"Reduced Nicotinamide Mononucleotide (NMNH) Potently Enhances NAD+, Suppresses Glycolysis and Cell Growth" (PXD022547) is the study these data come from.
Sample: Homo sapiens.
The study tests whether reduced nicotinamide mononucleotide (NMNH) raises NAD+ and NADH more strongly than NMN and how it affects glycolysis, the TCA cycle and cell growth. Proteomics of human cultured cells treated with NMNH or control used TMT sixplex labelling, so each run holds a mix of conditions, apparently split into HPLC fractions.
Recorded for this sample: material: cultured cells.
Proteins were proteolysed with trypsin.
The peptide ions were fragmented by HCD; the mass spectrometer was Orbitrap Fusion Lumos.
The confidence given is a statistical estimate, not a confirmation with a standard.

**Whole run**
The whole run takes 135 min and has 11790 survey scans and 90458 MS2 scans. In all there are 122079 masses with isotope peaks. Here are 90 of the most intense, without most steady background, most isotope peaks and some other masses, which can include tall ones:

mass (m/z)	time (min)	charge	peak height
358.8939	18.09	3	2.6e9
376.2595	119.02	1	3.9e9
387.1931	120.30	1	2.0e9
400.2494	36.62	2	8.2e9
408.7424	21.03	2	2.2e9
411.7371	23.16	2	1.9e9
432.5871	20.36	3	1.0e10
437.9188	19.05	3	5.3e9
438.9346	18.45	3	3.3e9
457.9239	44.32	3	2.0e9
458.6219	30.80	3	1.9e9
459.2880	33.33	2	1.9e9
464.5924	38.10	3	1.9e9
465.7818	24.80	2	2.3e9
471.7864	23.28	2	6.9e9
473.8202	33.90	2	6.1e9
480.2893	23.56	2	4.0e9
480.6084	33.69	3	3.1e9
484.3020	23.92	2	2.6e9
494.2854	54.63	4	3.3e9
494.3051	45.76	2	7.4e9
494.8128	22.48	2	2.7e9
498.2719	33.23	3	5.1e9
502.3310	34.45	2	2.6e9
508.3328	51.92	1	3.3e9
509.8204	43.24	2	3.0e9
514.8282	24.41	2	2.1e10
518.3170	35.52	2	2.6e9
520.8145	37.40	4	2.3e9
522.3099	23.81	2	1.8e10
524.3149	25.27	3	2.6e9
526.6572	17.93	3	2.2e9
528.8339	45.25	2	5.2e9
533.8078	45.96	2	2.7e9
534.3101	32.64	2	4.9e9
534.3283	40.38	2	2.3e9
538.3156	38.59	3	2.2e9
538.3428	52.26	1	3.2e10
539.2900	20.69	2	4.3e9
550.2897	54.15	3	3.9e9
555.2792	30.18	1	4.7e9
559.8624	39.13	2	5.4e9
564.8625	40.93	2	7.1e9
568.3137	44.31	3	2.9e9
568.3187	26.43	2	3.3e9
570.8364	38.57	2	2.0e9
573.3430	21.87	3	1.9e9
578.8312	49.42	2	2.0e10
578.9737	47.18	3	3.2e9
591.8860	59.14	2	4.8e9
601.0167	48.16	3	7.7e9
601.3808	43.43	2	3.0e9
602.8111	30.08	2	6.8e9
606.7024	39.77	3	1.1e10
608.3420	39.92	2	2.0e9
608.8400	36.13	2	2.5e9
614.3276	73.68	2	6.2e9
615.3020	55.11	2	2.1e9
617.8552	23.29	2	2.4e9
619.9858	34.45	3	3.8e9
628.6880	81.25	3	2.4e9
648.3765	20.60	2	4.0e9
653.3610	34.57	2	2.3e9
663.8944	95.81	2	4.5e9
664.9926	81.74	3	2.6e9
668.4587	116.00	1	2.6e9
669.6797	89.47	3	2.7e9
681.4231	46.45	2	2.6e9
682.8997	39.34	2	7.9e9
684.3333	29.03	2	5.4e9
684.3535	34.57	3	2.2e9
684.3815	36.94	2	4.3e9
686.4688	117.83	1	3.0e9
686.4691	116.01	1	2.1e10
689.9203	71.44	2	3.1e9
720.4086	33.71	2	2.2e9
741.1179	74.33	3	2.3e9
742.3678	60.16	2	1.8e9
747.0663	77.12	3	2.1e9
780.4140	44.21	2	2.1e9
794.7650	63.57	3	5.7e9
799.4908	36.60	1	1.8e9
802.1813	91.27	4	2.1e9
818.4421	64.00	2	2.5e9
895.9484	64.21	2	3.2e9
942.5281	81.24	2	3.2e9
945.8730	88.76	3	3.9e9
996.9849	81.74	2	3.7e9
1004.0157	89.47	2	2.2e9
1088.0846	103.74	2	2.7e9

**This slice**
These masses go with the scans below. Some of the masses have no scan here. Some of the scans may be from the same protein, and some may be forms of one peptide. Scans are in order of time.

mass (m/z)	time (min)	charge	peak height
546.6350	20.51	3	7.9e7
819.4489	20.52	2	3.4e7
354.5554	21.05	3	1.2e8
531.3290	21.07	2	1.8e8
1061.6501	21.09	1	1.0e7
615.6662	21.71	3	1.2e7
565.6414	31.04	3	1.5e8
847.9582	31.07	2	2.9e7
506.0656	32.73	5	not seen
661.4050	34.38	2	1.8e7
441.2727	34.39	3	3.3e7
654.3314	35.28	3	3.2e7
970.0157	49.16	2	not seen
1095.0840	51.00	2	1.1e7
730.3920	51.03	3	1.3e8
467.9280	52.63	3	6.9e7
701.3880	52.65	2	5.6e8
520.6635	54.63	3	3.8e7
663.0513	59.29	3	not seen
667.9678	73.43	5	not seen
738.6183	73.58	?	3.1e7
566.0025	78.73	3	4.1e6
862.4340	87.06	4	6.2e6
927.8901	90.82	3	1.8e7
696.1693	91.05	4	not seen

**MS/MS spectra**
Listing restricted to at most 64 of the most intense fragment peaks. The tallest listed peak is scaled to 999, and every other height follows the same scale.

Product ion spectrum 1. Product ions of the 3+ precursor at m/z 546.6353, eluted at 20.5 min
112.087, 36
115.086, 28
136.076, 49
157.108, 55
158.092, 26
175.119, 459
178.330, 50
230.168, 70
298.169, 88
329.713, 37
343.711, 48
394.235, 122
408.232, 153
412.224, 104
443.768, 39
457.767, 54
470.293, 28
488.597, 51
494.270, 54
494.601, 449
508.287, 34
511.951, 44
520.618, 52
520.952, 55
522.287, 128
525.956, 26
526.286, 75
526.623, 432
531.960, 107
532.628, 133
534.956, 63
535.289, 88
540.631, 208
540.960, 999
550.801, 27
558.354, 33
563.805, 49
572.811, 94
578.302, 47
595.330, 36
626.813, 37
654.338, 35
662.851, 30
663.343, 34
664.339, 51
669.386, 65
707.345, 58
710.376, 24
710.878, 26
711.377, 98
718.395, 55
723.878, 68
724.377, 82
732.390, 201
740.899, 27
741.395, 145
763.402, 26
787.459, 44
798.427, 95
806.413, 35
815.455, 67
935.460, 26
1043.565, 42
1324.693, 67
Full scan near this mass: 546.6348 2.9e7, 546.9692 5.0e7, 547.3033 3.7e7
Interpretation: [TMT6plex]-RTAQEVETYRR
Estimated confidence: high, 99%
Protein: Probable ATP-dependent RNA helicase DDX5 (DDX5, P17844)
Fragment assignments:
m/z 112.087: imm R-NH3
m/z 136.076: imm Y
m/z 157.108: y1-H2O+
m/z 158.092: y1-NH3+
m/z 175.119: y1+
m/z 230.168: intact tag
m/z 298.169: y4++
m/z 343.711: b4++
m/z 408.232: b5++
m/z 412.224: y6++
m/z 457.767: b6++
m/z 470.293: b2-NH3+
m/z 522.287: b7++
m/z 540.631: p-H2O+++
m/z 540.960: p-NH3+++
m/z 558.354: b3+
m/z 563.805: b8-H2O++
m/z 572.811: b8++
m/z 578.302: y4-NH3+
m/z 595.330: y4+
m/z 626.813: y10++
m/z 654.338: b9++
m/z 669.386: b4-NH3+
m/z 707.345: y5-NH3+
m/z 723.878: b10-NH3++
m/z 724.377: y5+
m/z 732.390: b10++
m/z 787.459: a5+
m/z 798.427: b5-NH3+
m/z 806.413: y6-NH3+
m/z 815.455: b5+
m/z 935.460: y7-NH3+
m/z 1043.565: b7+

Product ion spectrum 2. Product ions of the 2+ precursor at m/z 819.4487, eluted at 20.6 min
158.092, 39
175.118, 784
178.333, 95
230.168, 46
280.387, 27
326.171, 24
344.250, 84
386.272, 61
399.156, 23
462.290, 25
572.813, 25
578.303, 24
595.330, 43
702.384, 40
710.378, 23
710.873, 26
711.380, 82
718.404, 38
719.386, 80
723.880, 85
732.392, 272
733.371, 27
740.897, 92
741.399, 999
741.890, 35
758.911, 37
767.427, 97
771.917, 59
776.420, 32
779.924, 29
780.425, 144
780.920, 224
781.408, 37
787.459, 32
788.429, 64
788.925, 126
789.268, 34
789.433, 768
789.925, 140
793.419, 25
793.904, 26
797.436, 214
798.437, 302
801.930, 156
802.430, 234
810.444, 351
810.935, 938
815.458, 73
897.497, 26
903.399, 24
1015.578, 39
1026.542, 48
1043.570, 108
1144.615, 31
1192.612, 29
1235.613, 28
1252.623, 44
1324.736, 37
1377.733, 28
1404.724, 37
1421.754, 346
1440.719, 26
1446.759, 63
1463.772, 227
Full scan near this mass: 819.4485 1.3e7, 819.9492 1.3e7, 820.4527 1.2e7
The same neutral mass as scan 1, in a different charge state and at about the same time. Recurring here: scan 1's b5+, b7+, b8++, b10++, y1+ and y4+.
Interpretation: [TMT6plex]-RTAQEVETYRR
Estimated confidence: high, 98%
Protein: Probable ATP-dependent RNA helicase DDX5 (DDX5, P17844)
Fragment assignments:
m/z 158.092: y1-NH3+
m/z 175.118: y1+
m/z 230.168: intact tag
m/z 386.272: b1+
m/z 572.813: b8++
m/z 578.303: y4-NH3+
m/z 595.330: y4+
m/z 723.880: b10-NH3++
m/z 732.392: b10++
m/z 787.459: a5+
m/z 797.436: b5-H2O+
m/z 798.437: b5-NH3+
m/z 810.444: p-H2O++
m/z 810.935: p-NH3++
m/z 815.458: b5+
m/z 897.497: b6-NH3+
m/z 1015.578: a7+
m/z 1026.542: b7-NH3+
m/z 1043.570: b7+
m/z 1144.615: b8+
m/z 1235.613: y10-NH3+
m/z 1252.623: y10+
m/z 1446.759: b10-NH3+
m/z 1463.772: b10+

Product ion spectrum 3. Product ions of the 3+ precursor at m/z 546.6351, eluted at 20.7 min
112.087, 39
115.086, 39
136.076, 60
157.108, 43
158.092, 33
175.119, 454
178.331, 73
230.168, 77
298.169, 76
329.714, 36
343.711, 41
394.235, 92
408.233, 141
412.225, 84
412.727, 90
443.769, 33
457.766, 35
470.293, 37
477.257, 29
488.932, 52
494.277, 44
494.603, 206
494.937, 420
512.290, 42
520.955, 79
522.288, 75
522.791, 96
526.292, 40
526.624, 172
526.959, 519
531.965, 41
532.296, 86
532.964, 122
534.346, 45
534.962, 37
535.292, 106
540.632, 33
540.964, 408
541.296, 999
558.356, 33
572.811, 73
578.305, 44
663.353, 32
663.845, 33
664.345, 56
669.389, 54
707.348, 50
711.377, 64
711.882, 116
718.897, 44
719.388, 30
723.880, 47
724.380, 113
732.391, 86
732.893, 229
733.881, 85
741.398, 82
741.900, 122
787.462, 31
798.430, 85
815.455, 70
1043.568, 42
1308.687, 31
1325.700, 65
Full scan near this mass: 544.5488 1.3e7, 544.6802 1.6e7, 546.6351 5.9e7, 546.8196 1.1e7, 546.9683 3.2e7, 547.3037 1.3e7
The same precursor as scan 1 and at about the same time. Shared peaks include scan 1's b7+, b7++, b8++, b10++, y1+, y4++, y5+ and y6++.
Interpretation: [TMT6plex]-RTAQEVETYRR
Estimated confidence: high, 99%
Protein: Probable ATP-dependent RNA helicase DDX5 (DDX5, P17844)
Fragment assignments:
m/z 112.087: imm R-NH3
m/z 136.076: imm Y
m/z 157.108: y1-H2O+
m/z 158.092: y1-NH3+
m/z 175.119: y1+
m/z 230.168: intact tag
m/z 298.169: y4++
m/z 343.711: b4++
m/z 408.233: b5++
m/z 412.225: y6++
m/z 457.766: b6++
m/z 470.293: b2-NH3+
m/z 477.257: y3-NH3+
m/z 522.288: b7++
m/z 522.791: b7++ isotope
m/z 540.632: p-H2O+++
m/z 540.964: p-NH3+++
m/z 558.356: b3+
m/z 572.811: b8++
m/z 578.305: y4-NH3+
m/z 669.389: b4-NH3+
m/z 707.348: y5-NH3+
m/z 723.880: b10-NH3++
m/z 724.380: y5+
m/z 732.391: b10++
m/z 787.462: a5+
m/z 798.430: b5-NH3+
m/z 815.455: b5+
m/z 1043.568: b7+

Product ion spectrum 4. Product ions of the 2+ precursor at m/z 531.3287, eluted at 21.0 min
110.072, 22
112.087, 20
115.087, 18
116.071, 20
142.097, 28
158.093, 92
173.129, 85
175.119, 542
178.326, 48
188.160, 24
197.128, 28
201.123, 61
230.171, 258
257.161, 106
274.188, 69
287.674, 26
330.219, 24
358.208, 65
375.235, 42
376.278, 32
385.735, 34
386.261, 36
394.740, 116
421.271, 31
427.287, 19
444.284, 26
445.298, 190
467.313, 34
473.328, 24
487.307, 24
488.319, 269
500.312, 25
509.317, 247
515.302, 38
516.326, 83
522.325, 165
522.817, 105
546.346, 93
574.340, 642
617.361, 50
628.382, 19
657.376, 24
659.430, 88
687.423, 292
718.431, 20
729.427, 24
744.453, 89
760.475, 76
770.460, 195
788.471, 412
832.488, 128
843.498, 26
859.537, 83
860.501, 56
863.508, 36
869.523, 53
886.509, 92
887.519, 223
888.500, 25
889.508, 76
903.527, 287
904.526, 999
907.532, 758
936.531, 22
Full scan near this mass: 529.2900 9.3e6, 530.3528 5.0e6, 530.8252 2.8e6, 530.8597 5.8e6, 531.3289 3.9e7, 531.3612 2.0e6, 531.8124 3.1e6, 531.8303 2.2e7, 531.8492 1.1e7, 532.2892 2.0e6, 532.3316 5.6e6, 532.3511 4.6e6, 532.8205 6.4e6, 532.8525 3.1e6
Interpretation: SK[TMT6plex]EITVR
Estimated confidence: high, 98%
Protein: Probable ATP-dependent RNA helicase DDX5 (DDX5, P17844)
Fragment assignments:
m/z 112.087: imm R-NH3
m/z 158.093: y1-NH3+
m/z 173.129: internal-TV-CO
m/z 175.119: y1+
m/z 201.123: internal-TV
m/z 230.171: intact tag
m/z 257.161: y2-NH3+
m/z 274.188: y2+
m/z 358.208: y3-NH3+
m/z 375.235: y3+
m/z 385.735: b5-H2O++
m/z 394.740: b5++
m/z 427.287: b2-H2O+
m/z 445.298: b2+
m/z 487.307: internal-K[TMT6plex]E
m/z 488.319: y4+
m/z 522.325: p-H2O++
m/z 522.817: p-NH3++
m/z 546.346: a3+
m/z 574.340: b3+
m/z 617.361: y5+
m/z 659.430: a4+
m/z 687.423: b4+
m/z 760.475: a5+
m/z 770.460: b5-H2O+
m/z 788.471: b5+
m/z 869.523: b6-H2O+

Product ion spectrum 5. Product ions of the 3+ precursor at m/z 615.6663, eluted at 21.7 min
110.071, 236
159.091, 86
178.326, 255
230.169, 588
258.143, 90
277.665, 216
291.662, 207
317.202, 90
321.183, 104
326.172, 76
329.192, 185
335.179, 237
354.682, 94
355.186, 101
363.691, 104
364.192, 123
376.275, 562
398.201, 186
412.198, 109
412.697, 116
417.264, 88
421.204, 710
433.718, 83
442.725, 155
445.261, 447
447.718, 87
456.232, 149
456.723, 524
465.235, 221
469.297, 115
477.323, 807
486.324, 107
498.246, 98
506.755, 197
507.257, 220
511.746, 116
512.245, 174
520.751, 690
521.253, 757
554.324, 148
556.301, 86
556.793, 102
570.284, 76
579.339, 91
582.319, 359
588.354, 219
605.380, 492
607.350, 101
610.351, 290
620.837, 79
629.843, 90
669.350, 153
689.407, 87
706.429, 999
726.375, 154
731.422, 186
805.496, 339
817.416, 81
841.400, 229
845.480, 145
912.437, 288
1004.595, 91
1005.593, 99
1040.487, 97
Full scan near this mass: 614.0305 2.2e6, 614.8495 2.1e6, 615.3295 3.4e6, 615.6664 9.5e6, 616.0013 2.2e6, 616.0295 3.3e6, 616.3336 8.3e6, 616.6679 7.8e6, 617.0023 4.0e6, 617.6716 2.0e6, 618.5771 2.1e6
Interpretation: [TMT6plex]-SQHSGN[Deamidated]AQVTQTK[TMT6plex]
Estimated confidence: high, 99%
Protein: ATP-dependent RNA helicase DDX1 (DDX1, Q92499)
Fragment assignments:
m/z 110.071: imm H
m/z 230.169: intact tag
m/z 291.662: b3++
m/z 317.202: b1+
m/z 326.172: b4-H2O++
m/z 335.179: b4++
m/z 354.682: b5-H2O++
m/z 363.691: b5++
m/z 376.275: y1+
m/z 412.198: b6-H2O++
m/z 412.697: b6-H2O++ isotope
m/z 417.264: a2+
m/z 421.204: b6++
m/z 445.261: b2+
m/z 447.718: b7-H2O++
m/z 456.723: b7++
m/z 477.323: y2+
m/z 511.746: b8-H2O++
m/z 520.751: b8++
m/z 521.253: b8++ isotope
m/z 554.324: a3+
m/z 570.284: b9++
m/z 582.319: b3+
m/z 588.354: y3-NH3+
m/z 605.380: y3+
m/z 669.350: b4+
m/z 689.407: y4-NH3+
m/z 706.429: y4+
m/z 726.375: b5+
m/z 805.496: y5+
m/z 841.400: b6+
m/z 912.437: b7+
m/z 1004.595: y7+
m/z 1005.593: y7+ isotope
m/z 1040.487: b8+

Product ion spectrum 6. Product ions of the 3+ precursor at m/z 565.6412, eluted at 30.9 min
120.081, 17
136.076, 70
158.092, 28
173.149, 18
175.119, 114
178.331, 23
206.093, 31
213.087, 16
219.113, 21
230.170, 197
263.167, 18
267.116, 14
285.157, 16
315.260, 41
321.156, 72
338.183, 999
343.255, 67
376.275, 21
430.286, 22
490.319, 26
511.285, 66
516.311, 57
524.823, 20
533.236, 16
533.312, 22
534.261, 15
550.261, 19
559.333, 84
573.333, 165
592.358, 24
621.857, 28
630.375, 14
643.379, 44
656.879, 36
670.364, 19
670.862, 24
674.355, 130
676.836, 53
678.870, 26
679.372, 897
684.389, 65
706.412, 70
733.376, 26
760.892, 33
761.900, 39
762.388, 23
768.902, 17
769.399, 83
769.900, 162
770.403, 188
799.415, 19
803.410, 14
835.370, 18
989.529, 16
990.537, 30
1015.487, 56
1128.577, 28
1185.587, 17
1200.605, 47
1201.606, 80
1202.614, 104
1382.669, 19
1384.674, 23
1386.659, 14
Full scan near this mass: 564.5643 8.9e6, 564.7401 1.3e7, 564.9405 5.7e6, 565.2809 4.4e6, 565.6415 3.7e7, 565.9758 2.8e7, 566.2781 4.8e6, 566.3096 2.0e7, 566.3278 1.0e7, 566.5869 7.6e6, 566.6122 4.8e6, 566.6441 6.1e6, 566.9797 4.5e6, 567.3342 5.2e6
Interpretation: [TMT6plex]-ISEDK[TMT6plex]NPDYR
Estimated confidence: high, 99%
Protein: Junction plakoglobin (JUP, P14923)
Fragment assignments:
m/z 136.076: imm Y
m/z 158.092: y1-NH3+
m/z 175.119: y1+
m/z 213.087: internal-PD
m/z 230.170: intact tag
m/z 315.260: a1+
m/z 321.156: y2-NH3+
m/z 338.183: y2+
m/z 343.255: b1+
m/z 430.286: b2+
m/z 511.285: y6++
m/z 516.311: b5++
m/z 533.236: y4-NH3+
m/z 550.261: y4+
m/z 559.333: b3+
m/z 573.333: b6++
m/z 621.857: b7++
m/z 670.364: b8-H2O++
m/z 670.862: b8-NH3++
m/z 674.355: b4+
m/z 676.836: y9++
m/z 679.372: b8++
m/z 684.389: internal-DK[TMT6plex]NP

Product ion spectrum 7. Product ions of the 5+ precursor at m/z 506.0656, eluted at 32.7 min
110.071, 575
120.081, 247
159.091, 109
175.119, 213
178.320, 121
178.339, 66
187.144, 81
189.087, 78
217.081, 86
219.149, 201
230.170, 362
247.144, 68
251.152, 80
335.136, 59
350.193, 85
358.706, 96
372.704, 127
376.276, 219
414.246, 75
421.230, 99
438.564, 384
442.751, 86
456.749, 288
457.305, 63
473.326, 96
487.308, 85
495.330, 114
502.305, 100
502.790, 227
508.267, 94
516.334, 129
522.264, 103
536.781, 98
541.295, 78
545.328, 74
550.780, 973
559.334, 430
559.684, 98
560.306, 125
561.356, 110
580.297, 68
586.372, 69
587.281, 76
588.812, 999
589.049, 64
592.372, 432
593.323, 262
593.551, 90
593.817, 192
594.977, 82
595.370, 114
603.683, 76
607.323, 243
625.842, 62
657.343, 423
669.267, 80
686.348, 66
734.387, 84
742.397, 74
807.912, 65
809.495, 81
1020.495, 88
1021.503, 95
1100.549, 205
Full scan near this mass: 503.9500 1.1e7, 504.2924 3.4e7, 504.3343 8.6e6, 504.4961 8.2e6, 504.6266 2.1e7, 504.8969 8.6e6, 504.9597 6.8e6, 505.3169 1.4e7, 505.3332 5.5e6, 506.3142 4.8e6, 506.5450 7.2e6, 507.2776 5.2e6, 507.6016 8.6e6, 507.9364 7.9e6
Interpretation: [TMT6plex]-RDGWPAMGIHGDK[TMT6plex]SQQER
Estimated confidence: high, 99%
Protein: Probable ATP-dependent RNA helicase DDX5 (DDX5, P17844)
Fragment assignments:
m/z 110.071: imm H
m/z 159.091: imm W
m/z 175.119: y1+
m/z 230.170: intact tag
m/z 251.152: b2++
m/z 372.704: b4++
m/z 421.230: b5++
m/z 438.564: y9+++
m/z 456.749: b6++
m/z 502.790: y6++
m/z 522.264: b7++
m/z 541.295: b3-NH3+
m/z 550.780: b8++
m/z 560.306: y7++
m/z 580.297: y8-NH3++
m/z 588.812: y8++
m/z 594.977: y14+++
m/z 607.323: b9++
m/z 657.343: y9++
m/z 742.397: y11++
m/z 807.912: y12++
m/z 1100.549: b8+

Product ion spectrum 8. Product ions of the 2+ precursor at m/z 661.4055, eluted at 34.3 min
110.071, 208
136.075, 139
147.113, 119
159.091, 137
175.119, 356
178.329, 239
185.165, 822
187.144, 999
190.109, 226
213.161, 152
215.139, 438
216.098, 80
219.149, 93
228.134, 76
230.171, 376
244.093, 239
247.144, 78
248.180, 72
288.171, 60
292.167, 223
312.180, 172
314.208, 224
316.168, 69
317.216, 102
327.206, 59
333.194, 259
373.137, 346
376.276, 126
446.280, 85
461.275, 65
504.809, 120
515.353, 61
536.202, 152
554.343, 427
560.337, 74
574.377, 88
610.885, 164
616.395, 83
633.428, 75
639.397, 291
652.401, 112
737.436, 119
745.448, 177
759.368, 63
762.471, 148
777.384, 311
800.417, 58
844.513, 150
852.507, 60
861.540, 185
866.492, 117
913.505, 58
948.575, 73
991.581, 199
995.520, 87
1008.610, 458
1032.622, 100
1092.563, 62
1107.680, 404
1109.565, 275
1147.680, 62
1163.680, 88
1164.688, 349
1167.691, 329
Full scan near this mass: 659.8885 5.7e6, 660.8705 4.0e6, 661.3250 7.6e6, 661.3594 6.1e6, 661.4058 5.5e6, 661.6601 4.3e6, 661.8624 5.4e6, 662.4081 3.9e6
Interpretation: TIVFVETK[TMT6plex]R
Estimated confidence: high, 99%
Protein: Probable ATP-dependent RNA helicase DDX5 (DDX5, P17844)
Fragment assignments:
m/z 175.119: y1+
m/z 185.165: internal-IV-CO
m/z 187.144: a2+
m/z 213.161: internal-IV
m/z 215.139: b2+
m/z 219.149: internal-VF-CO
m/z 230.171: intact tag
m/z 247.144: internal-VF
m/z 314.208: b3+
m/z 461.275: b4+
m/z 504.809: y6++
m/z 515.353: y2-NH3+
m/z 554.343: y7++
m/z 610.885: y8++
m/z 616.395: y3-NH3+
m/z 633.428: y3+
m/z 652.401: p-H2O++
m/z 745.448: y4-NH3+
m/z 762.471: y4+
m/z 844.513: y5-NH3+
m/z 861.540: y5+
m/z 991.581: y6-NH3+
m/z 1008.610: y6+
m/z 1107.680: y7+

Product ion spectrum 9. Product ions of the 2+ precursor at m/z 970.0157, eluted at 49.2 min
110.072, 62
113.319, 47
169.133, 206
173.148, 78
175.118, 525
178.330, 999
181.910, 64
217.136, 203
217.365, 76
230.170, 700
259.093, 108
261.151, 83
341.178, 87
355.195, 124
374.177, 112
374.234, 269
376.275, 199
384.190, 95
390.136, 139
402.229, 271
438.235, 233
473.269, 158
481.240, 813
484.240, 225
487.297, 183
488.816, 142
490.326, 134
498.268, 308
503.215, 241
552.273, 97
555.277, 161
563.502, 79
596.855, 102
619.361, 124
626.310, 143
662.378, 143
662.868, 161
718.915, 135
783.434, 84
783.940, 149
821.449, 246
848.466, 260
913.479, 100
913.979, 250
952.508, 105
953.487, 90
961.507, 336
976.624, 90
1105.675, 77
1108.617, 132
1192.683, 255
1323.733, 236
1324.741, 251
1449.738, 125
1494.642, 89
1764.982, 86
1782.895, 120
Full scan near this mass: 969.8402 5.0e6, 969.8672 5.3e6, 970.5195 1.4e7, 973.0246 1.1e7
Interpretation: LMEEIMSEK[TMT6plex]ENK[TMT6plex]
Estimated confidence: high, 99%
Protein: Probable ATP-dependent RNA helicase DDX5 (DDX5, P17844)
Fragment assignments:
m/z 217.136: a2+
m/z 230.170: intact tag
m/z 374.177: b3+
m/z 376.275: y1+
m/z 390.136: internal-MEE
m/z 490.326: y2+
m/z 503.215: b4+
m/z 596.855: y6++
m/z 619.361: y3+
m/z 662.378: y7++
m/z 718.915: y8++
m/z 783.434: y9++
m/z 783.940: y9++ isotope
m/z 913.479: y11++
m/z 961.507: p-NH3++
m/z 976.624: y4+
m/z 1105.675: y5+
m/z 1192.683: y6+
m/z 1323.733: y7+
m/z 1324.741: y7+ isotope
m/z 1449.738: b10+

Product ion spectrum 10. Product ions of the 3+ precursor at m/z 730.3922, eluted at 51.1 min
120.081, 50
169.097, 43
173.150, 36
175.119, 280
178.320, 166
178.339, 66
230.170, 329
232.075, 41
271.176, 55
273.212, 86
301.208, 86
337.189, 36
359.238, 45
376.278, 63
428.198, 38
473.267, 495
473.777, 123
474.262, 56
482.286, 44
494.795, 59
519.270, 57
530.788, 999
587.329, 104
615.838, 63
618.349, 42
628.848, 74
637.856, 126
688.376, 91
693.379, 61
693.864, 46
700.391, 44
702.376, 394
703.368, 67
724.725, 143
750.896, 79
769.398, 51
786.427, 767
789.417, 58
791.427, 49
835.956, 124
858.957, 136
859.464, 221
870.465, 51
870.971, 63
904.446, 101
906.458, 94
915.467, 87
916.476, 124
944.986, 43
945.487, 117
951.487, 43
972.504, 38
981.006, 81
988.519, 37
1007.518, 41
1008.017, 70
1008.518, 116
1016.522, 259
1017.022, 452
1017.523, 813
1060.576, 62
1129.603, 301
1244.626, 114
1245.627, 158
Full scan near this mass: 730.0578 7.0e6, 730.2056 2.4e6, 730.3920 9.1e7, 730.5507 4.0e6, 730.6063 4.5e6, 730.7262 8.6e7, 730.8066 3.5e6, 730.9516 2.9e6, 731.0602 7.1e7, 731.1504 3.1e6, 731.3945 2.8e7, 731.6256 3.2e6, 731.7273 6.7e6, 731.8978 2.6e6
Interpretation: [TMT6plex]-AGDK[TMT6plex]DDITEPAVC[Carbamidomethyl]ALR
Estimated confidence: high, 99%
Protein: Junction plakoglobin (JUP, P14923)
Fragment assignments:
m/z 169.097: internal-PA
m/z 175.119: y1+
m/z 230.170: intact tag
m/z 232.075: internal-C[Carbamidomethyl]A
m/z 271.176: y2-NH3+
m/z 273.212: a1+
m/z 301.208: b1+
m/z 359.238: y3+
m/z 428.198: internal-PAVC[Carbamidomethyl]
m/z 473.267: b5++
m/z 519.270: y4+
m/z 530.788: b6++
m/z 587.329: b7++
m/z 618.349: y5+
m/z 628.848: b8-H2O++
m/z 637.856: b8++
m/z 693.379: b9-H2O++
m/z 693.864: b9-NH3++
m/z 702.376: b9++
m/z 724.725: p-NH3+++
m/z 750.896: b10++
m/z 769.398: y7-NH3+
m/z 786.427: y7+
m/z 835.956: b12++
m/z 858.957: y13++
m/z 859.464: y13++ isotope
m/z 915.467: y8+
m/z 916.476: y14++
m/z 944.986: y15++
m/z 951.487: b14++
m/z 1008.017: b15++
m/z 1008.518: b15++ isotope
m/z 1016.522: y9+
m/z 1060.576: b6+
m/z 1129.603: y10+
m/z 1244.626: y11+
m/z 1245.627: y11+ isotope

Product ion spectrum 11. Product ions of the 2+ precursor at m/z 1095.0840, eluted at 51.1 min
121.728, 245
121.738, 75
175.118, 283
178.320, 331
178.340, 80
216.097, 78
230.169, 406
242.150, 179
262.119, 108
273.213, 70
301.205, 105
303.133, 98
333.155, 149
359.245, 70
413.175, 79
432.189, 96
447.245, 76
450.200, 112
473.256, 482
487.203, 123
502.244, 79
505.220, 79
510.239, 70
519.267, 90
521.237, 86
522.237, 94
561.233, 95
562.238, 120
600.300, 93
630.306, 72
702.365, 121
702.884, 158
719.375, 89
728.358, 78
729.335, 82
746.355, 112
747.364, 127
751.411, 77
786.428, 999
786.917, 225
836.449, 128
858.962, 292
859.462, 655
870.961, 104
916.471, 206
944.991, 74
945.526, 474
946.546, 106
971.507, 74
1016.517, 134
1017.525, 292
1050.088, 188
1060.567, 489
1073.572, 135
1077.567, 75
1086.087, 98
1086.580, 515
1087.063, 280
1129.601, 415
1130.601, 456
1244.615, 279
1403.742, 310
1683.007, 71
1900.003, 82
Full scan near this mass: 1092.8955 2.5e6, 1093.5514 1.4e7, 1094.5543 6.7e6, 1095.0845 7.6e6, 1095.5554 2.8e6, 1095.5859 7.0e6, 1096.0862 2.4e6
The same neutral mass as scan 10, in a different charge state and at about the same time. Recurring here: that scan's y4+, y7+, y9+, y10+, y11+, y13++, y14++ and y15++.
Interpretation: [TMT6plex]-AGDK[TMT6plex]DDITEPAVC[Carbamidomethyl]ALR
Estimated confidence: high, 99%
Protein: Junction plakoglobin (JUP, P14923)
Fragment assignments:
m/z 175.118: y1+
m/z 230.169: intact tag
m/z 273.213: a1+
m/z 301.205: b1+
m/z 359.245: y3+
m/z 473.256: b3+
m/z 502.244: y4-NH3+
m/z 519.267: y4+
m/z 702.365: b9++
m/z 786.428: y7+
m/z 858.962: y13++
m/z 916.471: y14++
m/z 944.991: y15++
m/z 945.526: b5+
m/z 1016.517: y9+
m/z 1060.567: b6+
m/z 1086.087: p-H2O++
m/z 1086.580: p-NH3++
m/z 1129.601: y10+
m/z 1130.601: y10+ isotope
m/z 1244.615: y11+
m/z 1403.742: b9+

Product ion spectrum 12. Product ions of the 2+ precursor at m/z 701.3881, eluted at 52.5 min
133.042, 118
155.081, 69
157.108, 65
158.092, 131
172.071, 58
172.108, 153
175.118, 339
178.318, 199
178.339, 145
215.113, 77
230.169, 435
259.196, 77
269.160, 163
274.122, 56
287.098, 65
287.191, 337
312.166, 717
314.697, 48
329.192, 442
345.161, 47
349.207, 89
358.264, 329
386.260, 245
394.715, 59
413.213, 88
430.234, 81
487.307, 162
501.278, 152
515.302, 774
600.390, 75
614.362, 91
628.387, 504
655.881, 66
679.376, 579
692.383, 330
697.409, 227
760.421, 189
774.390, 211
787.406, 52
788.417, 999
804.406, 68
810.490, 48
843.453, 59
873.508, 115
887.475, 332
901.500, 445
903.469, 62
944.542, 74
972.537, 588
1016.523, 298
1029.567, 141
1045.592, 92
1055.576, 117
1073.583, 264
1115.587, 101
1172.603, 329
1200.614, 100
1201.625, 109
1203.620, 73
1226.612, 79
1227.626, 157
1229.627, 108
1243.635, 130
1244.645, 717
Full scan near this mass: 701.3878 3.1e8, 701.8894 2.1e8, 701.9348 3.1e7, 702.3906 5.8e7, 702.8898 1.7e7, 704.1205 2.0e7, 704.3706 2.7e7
Interpretation: [TMT6plex]-GVEIC[Carbamidomethyl]IATPGR
Estimated confidence: high, 99%
Protein: Probable ATP-dependent RNA helicase DDX5 (DDX5, P17844) (or a close relative)
Fragment assignments:
m/z 133.042: imm C(cam)
m/z 155.081: internal-PG
m/z 157.108: y1-H2O+
m/z 158.092: y1-NH3+
m/z 175.118: y1+
m/z 215.113: y2-NH3+
m/z 230.169: intact tag
m/z 259.196: a1+
m/z 274.122: internal-IC[Carbamidomethyl]
m/z 287.191: b1+
m/z 312.166: y3-NH3+
m/z 329.192: y3+
m/z 345.161: internal-C[Carbamidomethyl]IA
m/z 358.264: a2+
m/z 386.260: b2+
m/z 413.213: y4-NH3+
m/z 487.307: a3+
m/z 501.278: y5+
m/z 515.302: b3+
m/z 600.390: a4+
m/z 614.362: y6+
m/z 628.387: b4+
m/z 692.383: p-H2O++
m/z 760.421: a5+
m/z 774.390: y7+
m/z 788.417: b5+
m/z 873.508: a6+
m/z 887.475: y8+
m/z 901.500: b6+
m/z 944.542: a7+
m/z 972.537: b7+
m/z 1016.523: y9+
m/z 1045.592: a8+
m/z 1055.576: b8-H2O+
m/z 1073.583: b8+
m/z 1115.587: y10+

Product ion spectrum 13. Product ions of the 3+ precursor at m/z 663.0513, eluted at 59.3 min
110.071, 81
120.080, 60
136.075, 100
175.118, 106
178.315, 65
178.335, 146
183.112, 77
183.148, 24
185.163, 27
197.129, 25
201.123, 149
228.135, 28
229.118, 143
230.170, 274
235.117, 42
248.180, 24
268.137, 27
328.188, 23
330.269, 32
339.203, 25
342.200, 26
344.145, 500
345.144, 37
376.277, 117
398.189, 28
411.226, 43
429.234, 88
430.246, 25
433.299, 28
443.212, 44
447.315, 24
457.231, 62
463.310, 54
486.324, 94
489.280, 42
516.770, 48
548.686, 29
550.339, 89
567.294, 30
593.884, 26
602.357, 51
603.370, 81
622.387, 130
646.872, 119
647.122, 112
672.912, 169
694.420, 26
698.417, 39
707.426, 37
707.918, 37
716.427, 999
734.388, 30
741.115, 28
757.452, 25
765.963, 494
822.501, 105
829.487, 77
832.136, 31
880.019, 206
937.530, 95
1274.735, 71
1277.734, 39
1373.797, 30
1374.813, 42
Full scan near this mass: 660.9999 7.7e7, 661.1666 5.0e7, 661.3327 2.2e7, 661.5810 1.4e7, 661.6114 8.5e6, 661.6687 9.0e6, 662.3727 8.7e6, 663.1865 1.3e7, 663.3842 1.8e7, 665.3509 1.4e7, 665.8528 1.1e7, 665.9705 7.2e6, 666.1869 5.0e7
Interpretation: LDDLVSTGK[TMT6plex]LNLSQVR
Estimated confidence: high, 99%
Protein: ATP-dependent RNA helicase DDX1 (DDX1, Q92499)
Fragment assignments:
m/z 175.118: y1+
m/z 201.123: a2+
m/z 228.135: internal-LN
m/z 229.118: b2+
m/z 230.170: intact tag
m/z 328.188: internal-DLV
m/z 344.145: b3+
m/z 429.234: a4+
m/z 443.212: internal-DDLV
m/z 457.231: b4+
m/z 489.280: y4+
m/z 593.884: y8++
m/z 602.357: y5+
m/z 603.370: internal-STGK[TMT6plex]
m/z 622.387: y9++
m/z 672.912: y10++
m/z 707.426: y11-H2O++
m/z 707.918: y11-NH3++
m/z 716.427: y11++
m/z 757.452: y12-NH3++
m/z 765.963: y12++
m/z 822.501: y13++
m/z 829.487: y7+
m/z 880.019: y14++
m/z 937.530: y15++

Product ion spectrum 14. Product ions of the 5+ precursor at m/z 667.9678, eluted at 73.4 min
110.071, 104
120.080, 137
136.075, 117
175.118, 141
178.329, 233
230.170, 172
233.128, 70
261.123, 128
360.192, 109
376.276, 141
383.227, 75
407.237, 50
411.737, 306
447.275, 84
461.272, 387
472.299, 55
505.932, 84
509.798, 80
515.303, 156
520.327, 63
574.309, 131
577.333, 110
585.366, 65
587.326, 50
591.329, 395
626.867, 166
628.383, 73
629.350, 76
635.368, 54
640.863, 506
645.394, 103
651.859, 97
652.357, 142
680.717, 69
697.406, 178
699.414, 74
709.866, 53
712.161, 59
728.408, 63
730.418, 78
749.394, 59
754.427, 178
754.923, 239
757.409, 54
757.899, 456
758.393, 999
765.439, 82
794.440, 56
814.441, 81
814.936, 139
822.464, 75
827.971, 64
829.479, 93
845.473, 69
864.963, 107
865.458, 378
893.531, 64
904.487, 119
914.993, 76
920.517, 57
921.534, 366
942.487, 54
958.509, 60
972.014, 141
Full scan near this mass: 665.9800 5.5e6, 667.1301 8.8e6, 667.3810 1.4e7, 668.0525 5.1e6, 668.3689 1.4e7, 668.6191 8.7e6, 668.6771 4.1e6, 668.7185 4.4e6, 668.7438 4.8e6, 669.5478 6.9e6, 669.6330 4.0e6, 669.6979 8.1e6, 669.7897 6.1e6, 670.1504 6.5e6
Interpretation: [TMT6plex]-GIDIHGVPYVINVTLPDEK[TMT6plex]QN[Deamidated]YVHR
Estimated confidence: fairly high, 90%
Other possibilities: [TMT6plex]-GIDIHGVPYVINVTLPDEK[TMT6plex]Q[Deamidated]NYVHR - very low, 10%
The doubt is over which residue is modified.
Protein: ATP-dependent RNA helicase DDX1 (DDX1, Q92499)
Fragment assignments (top candidate):
m/z 110.071: imm H
m/z 136.075: imm Y
m/z 175.118: y1+
m/z 230.170: intact tag
m/z 233.128: internal-PY-CO
m/z 261.123: internal-PY
m/z 360.192: internal-VPY
m/z 383.227: b5++
m/z 411.737: b6++
m/z 461.272: b7++
m/z 505.932: y10+++
m/z 509.798: b8++
m/z 515.303: b3+
m/z 574.309: y4+
m/z 591.329: b9++
m/z 628.383: b4+
m/z 640.863: b10++
m/z 652.357: y8++
m/z 697.406: b11++
m/z 709.866: y9++
m/z 754.427: b12++
m/z 754.923: b12++ isotope
m/z 758.393: y10++
m/z 765.439: b5+
m/z 814.936: y11++
m/z 822.464: b6+
m/z 845.473: b14-H2O++
m/z 865.458: y12++
m/z 914.993: y13++
m/z 921.534: b7+
m/z 972.014: y14++

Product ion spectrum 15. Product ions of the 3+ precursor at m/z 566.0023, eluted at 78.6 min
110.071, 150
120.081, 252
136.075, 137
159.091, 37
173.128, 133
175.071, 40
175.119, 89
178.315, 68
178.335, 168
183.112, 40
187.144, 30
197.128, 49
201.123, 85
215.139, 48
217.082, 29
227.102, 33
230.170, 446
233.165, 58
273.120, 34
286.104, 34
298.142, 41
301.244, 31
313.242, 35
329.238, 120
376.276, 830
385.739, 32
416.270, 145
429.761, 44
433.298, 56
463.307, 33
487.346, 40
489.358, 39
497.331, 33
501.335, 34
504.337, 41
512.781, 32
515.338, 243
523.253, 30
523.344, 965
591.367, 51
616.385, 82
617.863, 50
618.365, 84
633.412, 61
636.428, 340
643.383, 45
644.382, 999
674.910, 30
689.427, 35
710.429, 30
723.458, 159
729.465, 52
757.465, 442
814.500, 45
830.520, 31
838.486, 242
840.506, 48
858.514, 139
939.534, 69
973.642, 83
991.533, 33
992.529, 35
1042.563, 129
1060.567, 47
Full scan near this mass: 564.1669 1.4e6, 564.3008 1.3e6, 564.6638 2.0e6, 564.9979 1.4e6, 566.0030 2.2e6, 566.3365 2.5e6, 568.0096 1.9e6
Interpretation: [TMT6plex]-VSVELTN[Deamidated]SLFK[TMT6plex]
Estimated confidence: high, 99%
Protein: Junction plakoglobin (JUP, P14923)
Fragment assignments:
m/z 120.081: imm F
m/z 173.128: internal-SL-CO
m/z 183.112: internal-SL-H2O
m/z 187.144: internal-LT-CO
m/z 197.128: internal-LT-H2O
m/z 201.123: internal-SL
m/z 215.139: internal-LT
m/z 217.082: internal-TN[Deamidated]
m/z 230.170: intact tag
m/z 301.244: a1+
m/z 329.238: b1+
m/z 376.276: y1+
m/z 416.270: b2+
m/z 487.346: a3+
m/z 497.331: b3-H2O+
m/z 515.338: b3+
m/z 523.344: y2+
m/z 616.385: a4+
m/z 636.428: y3+
m/z 644.382: b4+
m/z 723.458: y4+
m/z 729.465: a5+
m/z 757.465: b5+
m/z 830.520: a6+
m/z 838.486: y5+
m/z 840.506: b6-H2O+
m/z 858.514: b6+
m/z 939.534: y6+
m/z 1042.563: b8-H2O+
m/z 1060.567: b8+

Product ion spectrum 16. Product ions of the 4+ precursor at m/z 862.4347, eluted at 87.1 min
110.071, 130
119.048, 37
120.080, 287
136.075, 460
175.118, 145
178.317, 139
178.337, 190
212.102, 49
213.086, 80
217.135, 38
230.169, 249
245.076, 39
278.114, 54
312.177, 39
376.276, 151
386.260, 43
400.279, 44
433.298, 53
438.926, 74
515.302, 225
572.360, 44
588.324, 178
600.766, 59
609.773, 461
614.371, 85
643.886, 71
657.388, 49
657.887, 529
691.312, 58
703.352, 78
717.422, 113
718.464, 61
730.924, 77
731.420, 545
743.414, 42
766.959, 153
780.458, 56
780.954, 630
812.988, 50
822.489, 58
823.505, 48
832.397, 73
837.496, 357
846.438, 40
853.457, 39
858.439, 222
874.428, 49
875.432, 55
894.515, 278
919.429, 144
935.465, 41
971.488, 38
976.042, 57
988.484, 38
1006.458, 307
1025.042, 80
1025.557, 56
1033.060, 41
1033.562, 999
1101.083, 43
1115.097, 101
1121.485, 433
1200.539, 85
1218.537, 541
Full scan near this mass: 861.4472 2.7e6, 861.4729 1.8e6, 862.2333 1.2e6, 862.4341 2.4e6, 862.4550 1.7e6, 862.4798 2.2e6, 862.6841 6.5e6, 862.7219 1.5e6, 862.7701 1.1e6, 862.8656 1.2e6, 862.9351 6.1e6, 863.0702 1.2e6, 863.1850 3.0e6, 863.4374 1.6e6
Interpretation: [TMT6plex]-GLDVEDVK[TMT6plex]FVINYDYPN[Deamidated]SSEDYIHR
Estimated confidence: fairly high, 90%
Protein: Probable ATP-dependent RNA helicase DDX5 (DDX5, P17844)
Fragment assignments:
m/z 110.071: imm H
m/z 120.080: imm F
m/z 136.075: imm Y
m/z 175.118: y1+
m/z 213.086: internal-PN[Deamidated]
m/z 230.169: intact tag
m/z 245.076: internal-ED
m/z 278.114: internal-NY
m/z 312.177: y2+
m/z 400.279: b2+
m/z 515.302: b3+
m/z 572.360: internal-DVK[TMT6plex]
m/z 588.324: y4+
m/z 600.766: y10-H2O++
m/z 609.773: y10++
m/z 614.371: b4+
m/z 657.887: b8++
m/z 703.352: y5+
m/z 731.420: b9++
m/z 743.414: b5+
m/z 780.954: b10++
m/z 832.397: y6+
m/z 837.496: b11++
m/z 858.439: b6+
m/z 894.515: b12++
m/z 919.429: y7+
m/z 976.042: b13++
m/z 1006.458: y8+
m/z 1025.042: b14-NH3++
m/z 1033.562: b14++
m/z 1115.097: b15++
m/z 1121.485: y9+
m/z 1218.537: y10+

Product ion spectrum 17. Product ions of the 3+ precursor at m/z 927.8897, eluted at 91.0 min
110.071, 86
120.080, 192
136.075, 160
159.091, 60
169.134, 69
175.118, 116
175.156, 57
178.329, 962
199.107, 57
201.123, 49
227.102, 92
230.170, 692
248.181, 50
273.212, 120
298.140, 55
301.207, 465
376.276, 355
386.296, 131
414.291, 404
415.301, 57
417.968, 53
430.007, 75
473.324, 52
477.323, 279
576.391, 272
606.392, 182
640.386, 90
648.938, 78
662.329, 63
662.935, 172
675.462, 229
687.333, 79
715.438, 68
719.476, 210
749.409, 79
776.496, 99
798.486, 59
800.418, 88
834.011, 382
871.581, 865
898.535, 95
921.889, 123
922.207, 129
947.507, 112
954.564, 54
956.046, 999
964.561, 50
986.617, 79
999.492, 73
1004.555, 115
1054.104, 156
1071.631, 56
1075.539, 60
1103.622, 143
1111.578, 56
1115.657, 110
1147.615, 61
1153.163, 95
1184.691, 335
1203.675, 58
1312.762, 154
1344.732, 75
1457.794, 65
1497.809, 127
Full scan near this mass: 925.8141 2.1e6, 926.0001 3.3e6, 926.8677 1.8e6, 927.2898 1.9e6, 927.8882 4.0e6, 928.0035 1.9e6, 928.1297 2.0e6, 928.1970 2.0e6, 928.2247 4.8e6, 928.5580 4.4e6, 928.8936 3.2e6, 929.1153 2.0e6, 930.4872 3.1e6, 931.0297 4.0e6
Interpretation: [TMT6plex]-ALPELTK[TMT6plex]LLNDEDPVVVTK[TMT6plex]
Estimated confidence: high, 99%
Protein: Junction plakoglobin (JUP, P14923)
Fragment assignments:
m/z 199.107: internal-PE-CO
m/z 201.123: internal-VT
m/z 227.102: internal-PE
m/z 230.170: intact tag
m/z 273.212: a1+
m/z 301.207: b1+
m/z 376.276: y1+
m/z 386.296: a2+
m/z 414.291: b2+
m/z 477.323: y2+
m/z 576.391: y3+
m/z 606.392: b7++
m/z 640.386: b4+
m/z 662.935: b8++
m/z 675.462: y4+
m/z 719.476: b9++
m/z 776.496: b10++
m/z 798.486: internal-PELTK[TMT6plex]
m/z 834.011: b11++
m/z 871.581: y6+
m/z 898.535: b12++
m/z 921.889: p-H2O+++
m/z 922.207: p-NH3+++
m/z 956.046: b13++
m/z 986.617: y7+
m/z 1054.104: b15++
m/z 1115.657: y8+
m/z 1184.691: y17++
m/z 1344.732: y10+
m/z 1457.794: y11+

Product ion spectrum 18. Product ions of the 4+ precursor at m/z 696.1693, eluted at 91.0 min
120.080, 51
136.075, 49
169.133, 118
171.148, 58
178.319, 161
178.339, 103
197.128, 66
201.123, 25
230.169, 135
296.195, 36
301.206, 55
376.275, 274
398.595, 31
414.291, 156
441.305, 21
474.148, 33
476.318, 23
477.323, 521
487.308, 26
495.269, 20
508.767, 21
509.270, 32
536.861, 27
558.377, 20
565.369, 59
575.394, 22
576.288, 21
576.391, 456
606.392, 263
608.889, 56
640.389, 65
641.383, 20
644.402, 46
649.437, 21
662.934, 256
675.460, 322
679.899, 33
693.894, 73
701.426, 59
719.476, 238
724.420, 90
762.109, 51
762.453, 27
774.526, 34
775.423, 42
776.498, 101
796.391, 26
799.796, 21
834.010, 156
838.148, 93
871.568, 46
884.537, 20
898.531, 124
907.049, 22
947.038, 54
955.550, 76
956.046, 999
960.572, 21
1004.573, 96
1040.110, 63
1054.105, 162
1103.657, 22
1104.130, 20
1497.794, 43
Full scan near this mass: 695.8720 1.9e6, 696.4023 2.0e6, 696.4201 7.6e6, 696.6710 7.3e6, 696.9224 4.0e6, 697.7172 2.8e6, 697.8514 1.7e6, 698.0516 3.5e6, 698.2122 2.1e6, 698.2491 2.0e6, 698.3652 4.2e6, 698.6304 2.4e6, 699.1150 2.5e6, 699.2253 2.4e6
Same neutral mass as scan 17, in a different charge state and at about the same time. The peaks in common include scan 17's b11++, b12++, b13++, b15++, y1+, y2+, y3+ and y4+.
Interpretation: [TMT6plex]-ALPELTK[TMT6plex]LLNDEDPVVVTK[TMT6plex]
Estimated confidence: high, 99%
Protein: Junction plakoglobin (JUP, P14923)
Fragment assignments:
m/z 169.133: internal-PV-CO
m/z 197.128: internal-PV
m/z 201.123: internal-VT
m/z 230.169: intact tag
m/z 296.195: internal-PVV
m/z 301.206: b1+
m/z 376.275: y1+
m/z 414.291: b2+
m/z 474.148: internal-NDED
m/z 477.323: y2+
m/z 558.377: y3-H2O+
m/z 576.391: y3+
m/z 606.392: b7++
m/z 640.389: b4+
m/z 662.934: b8++
m/z 675.460: y4+
m/z 719.476: b9++
m/z 774.526: y5+
m/z 776.498: b10++
m/z 834.010: b11++
m/z 898.531: b12++
m/z 947.038: b13-H2O++
m/z 956.046: b13++
m/z 1004.573: b14++
m/z 1054.105: b15++

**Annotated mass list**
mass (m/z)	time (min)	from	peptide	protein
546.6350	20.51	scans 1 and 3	[TMT6plex]-RTAQEVETYRR	DDX5
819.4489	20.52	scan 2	[TMT6plex]-RTAQEVETYRR	DDX5
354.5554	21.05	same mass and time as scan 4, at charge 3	SK[TMT6plex]EITVR	DDX5
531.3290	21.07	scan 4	SK[TMT6plex]EITVR	DDX5
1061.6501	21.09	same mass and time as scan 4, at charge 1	SK[TMT6plex]EITVR	DDX5
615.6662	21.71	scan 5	[TMT6plex]-SQHSGN[Deamidated]AQVTQTK[TMT6plex]	DDX1
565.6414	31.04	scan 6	[TMT6plex]-ISEDK[TMT6plex]NPDYR	JUP
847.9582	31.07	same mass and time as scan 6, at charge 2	[TMT6plex]-ISEDK[TMT6plex]NPDYR	JUP
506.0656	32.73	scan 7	[TMT6plex]-RDGWPAMGIHGDK[TMT6plex]SQQER	DDX5
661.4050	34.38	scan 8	TIVFVETK[TMT6plex]R	DDX5
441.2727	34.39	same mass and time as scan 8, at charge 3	TIVFVETK[TMT6plex]R	DDX5
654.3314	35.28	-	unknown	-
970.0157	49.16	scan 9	LMEEIMSEK[TMT6plex]ENK[TMT6plex]	DDX5
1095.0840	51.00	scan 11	[TMT6plex]-AGDK[TMT6plex]DDITEPAVC[Carbamidomethyl]ALR	JUP
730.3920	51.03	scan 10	[TMT6plex]-AGDK[TMT6plex]DDITEPAVC[Carbamidomethyl]ALR	JUP
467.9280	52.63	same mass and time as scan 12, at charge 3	[TMT6plex]-GVEIC[Carbamidomethyl]IATPGR	DDX5 (or a close relative)
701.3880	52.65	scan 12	[TMT6plex]-GVEIC[Carbamidomethyl]IATPGR	DDX5 (or a close relative)
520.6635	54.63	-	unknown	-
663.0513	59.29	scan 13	LDDLVSTGK[TMT6plex]LNLSQVR	DDX1
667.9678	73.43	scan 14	[TMT6plex]-GIDIHGVPYVINVTLPDEK[TMT6plex]QN[Deamidated]YVHR (site uncertain)	DDX1
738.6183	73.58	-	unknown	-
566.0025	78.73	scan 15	[TMT6plex]-VSVELTN[Deamidated]SLFK[TMT6plex]	JUP
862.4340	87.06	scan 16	[TMT6plex]-GLDVEDVK[TMT6plex]FVINYDYPN[Deamidated]SSEDYIHR	DDX5
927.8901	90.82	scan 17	[TMT6plex]-ALPELTK[TMT6plex]LLNDEDPVVVTK[TMT6plex]	JUP
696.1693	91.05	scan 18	[TMT6plex]-ALPELTK[TMT6plex]LLNDEDPVVVTK[TMT6plex]	JUP

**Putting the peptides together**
- Scans 1, 2, 3, 4, 7, 8, 9, 12 and 16: 7 peptides of Probable ATP-dependent RNA helicase DDX5 (DDX5, P17844). These scans cover residues 68-85, 217-227, 332-352, 363-380 and 404-428 of its 614 residues. 1 of the peptides could also come from a close relative.
- Scans 5, 13 and 14: 3 peptides of ATP-dependent RNA helicase DDX1 (DDX1, Q92499). These scans cover residues 269-281, 350-365 and 578-602 of its 740 residues.
- Scans 6, 10, 11, 15, 17 and 18: 4 peptides of Junction plakoglobin (JUP, P14923). These scans cover residues 143-161, 445-460, 652-661 and 664-674 of its 745 residues.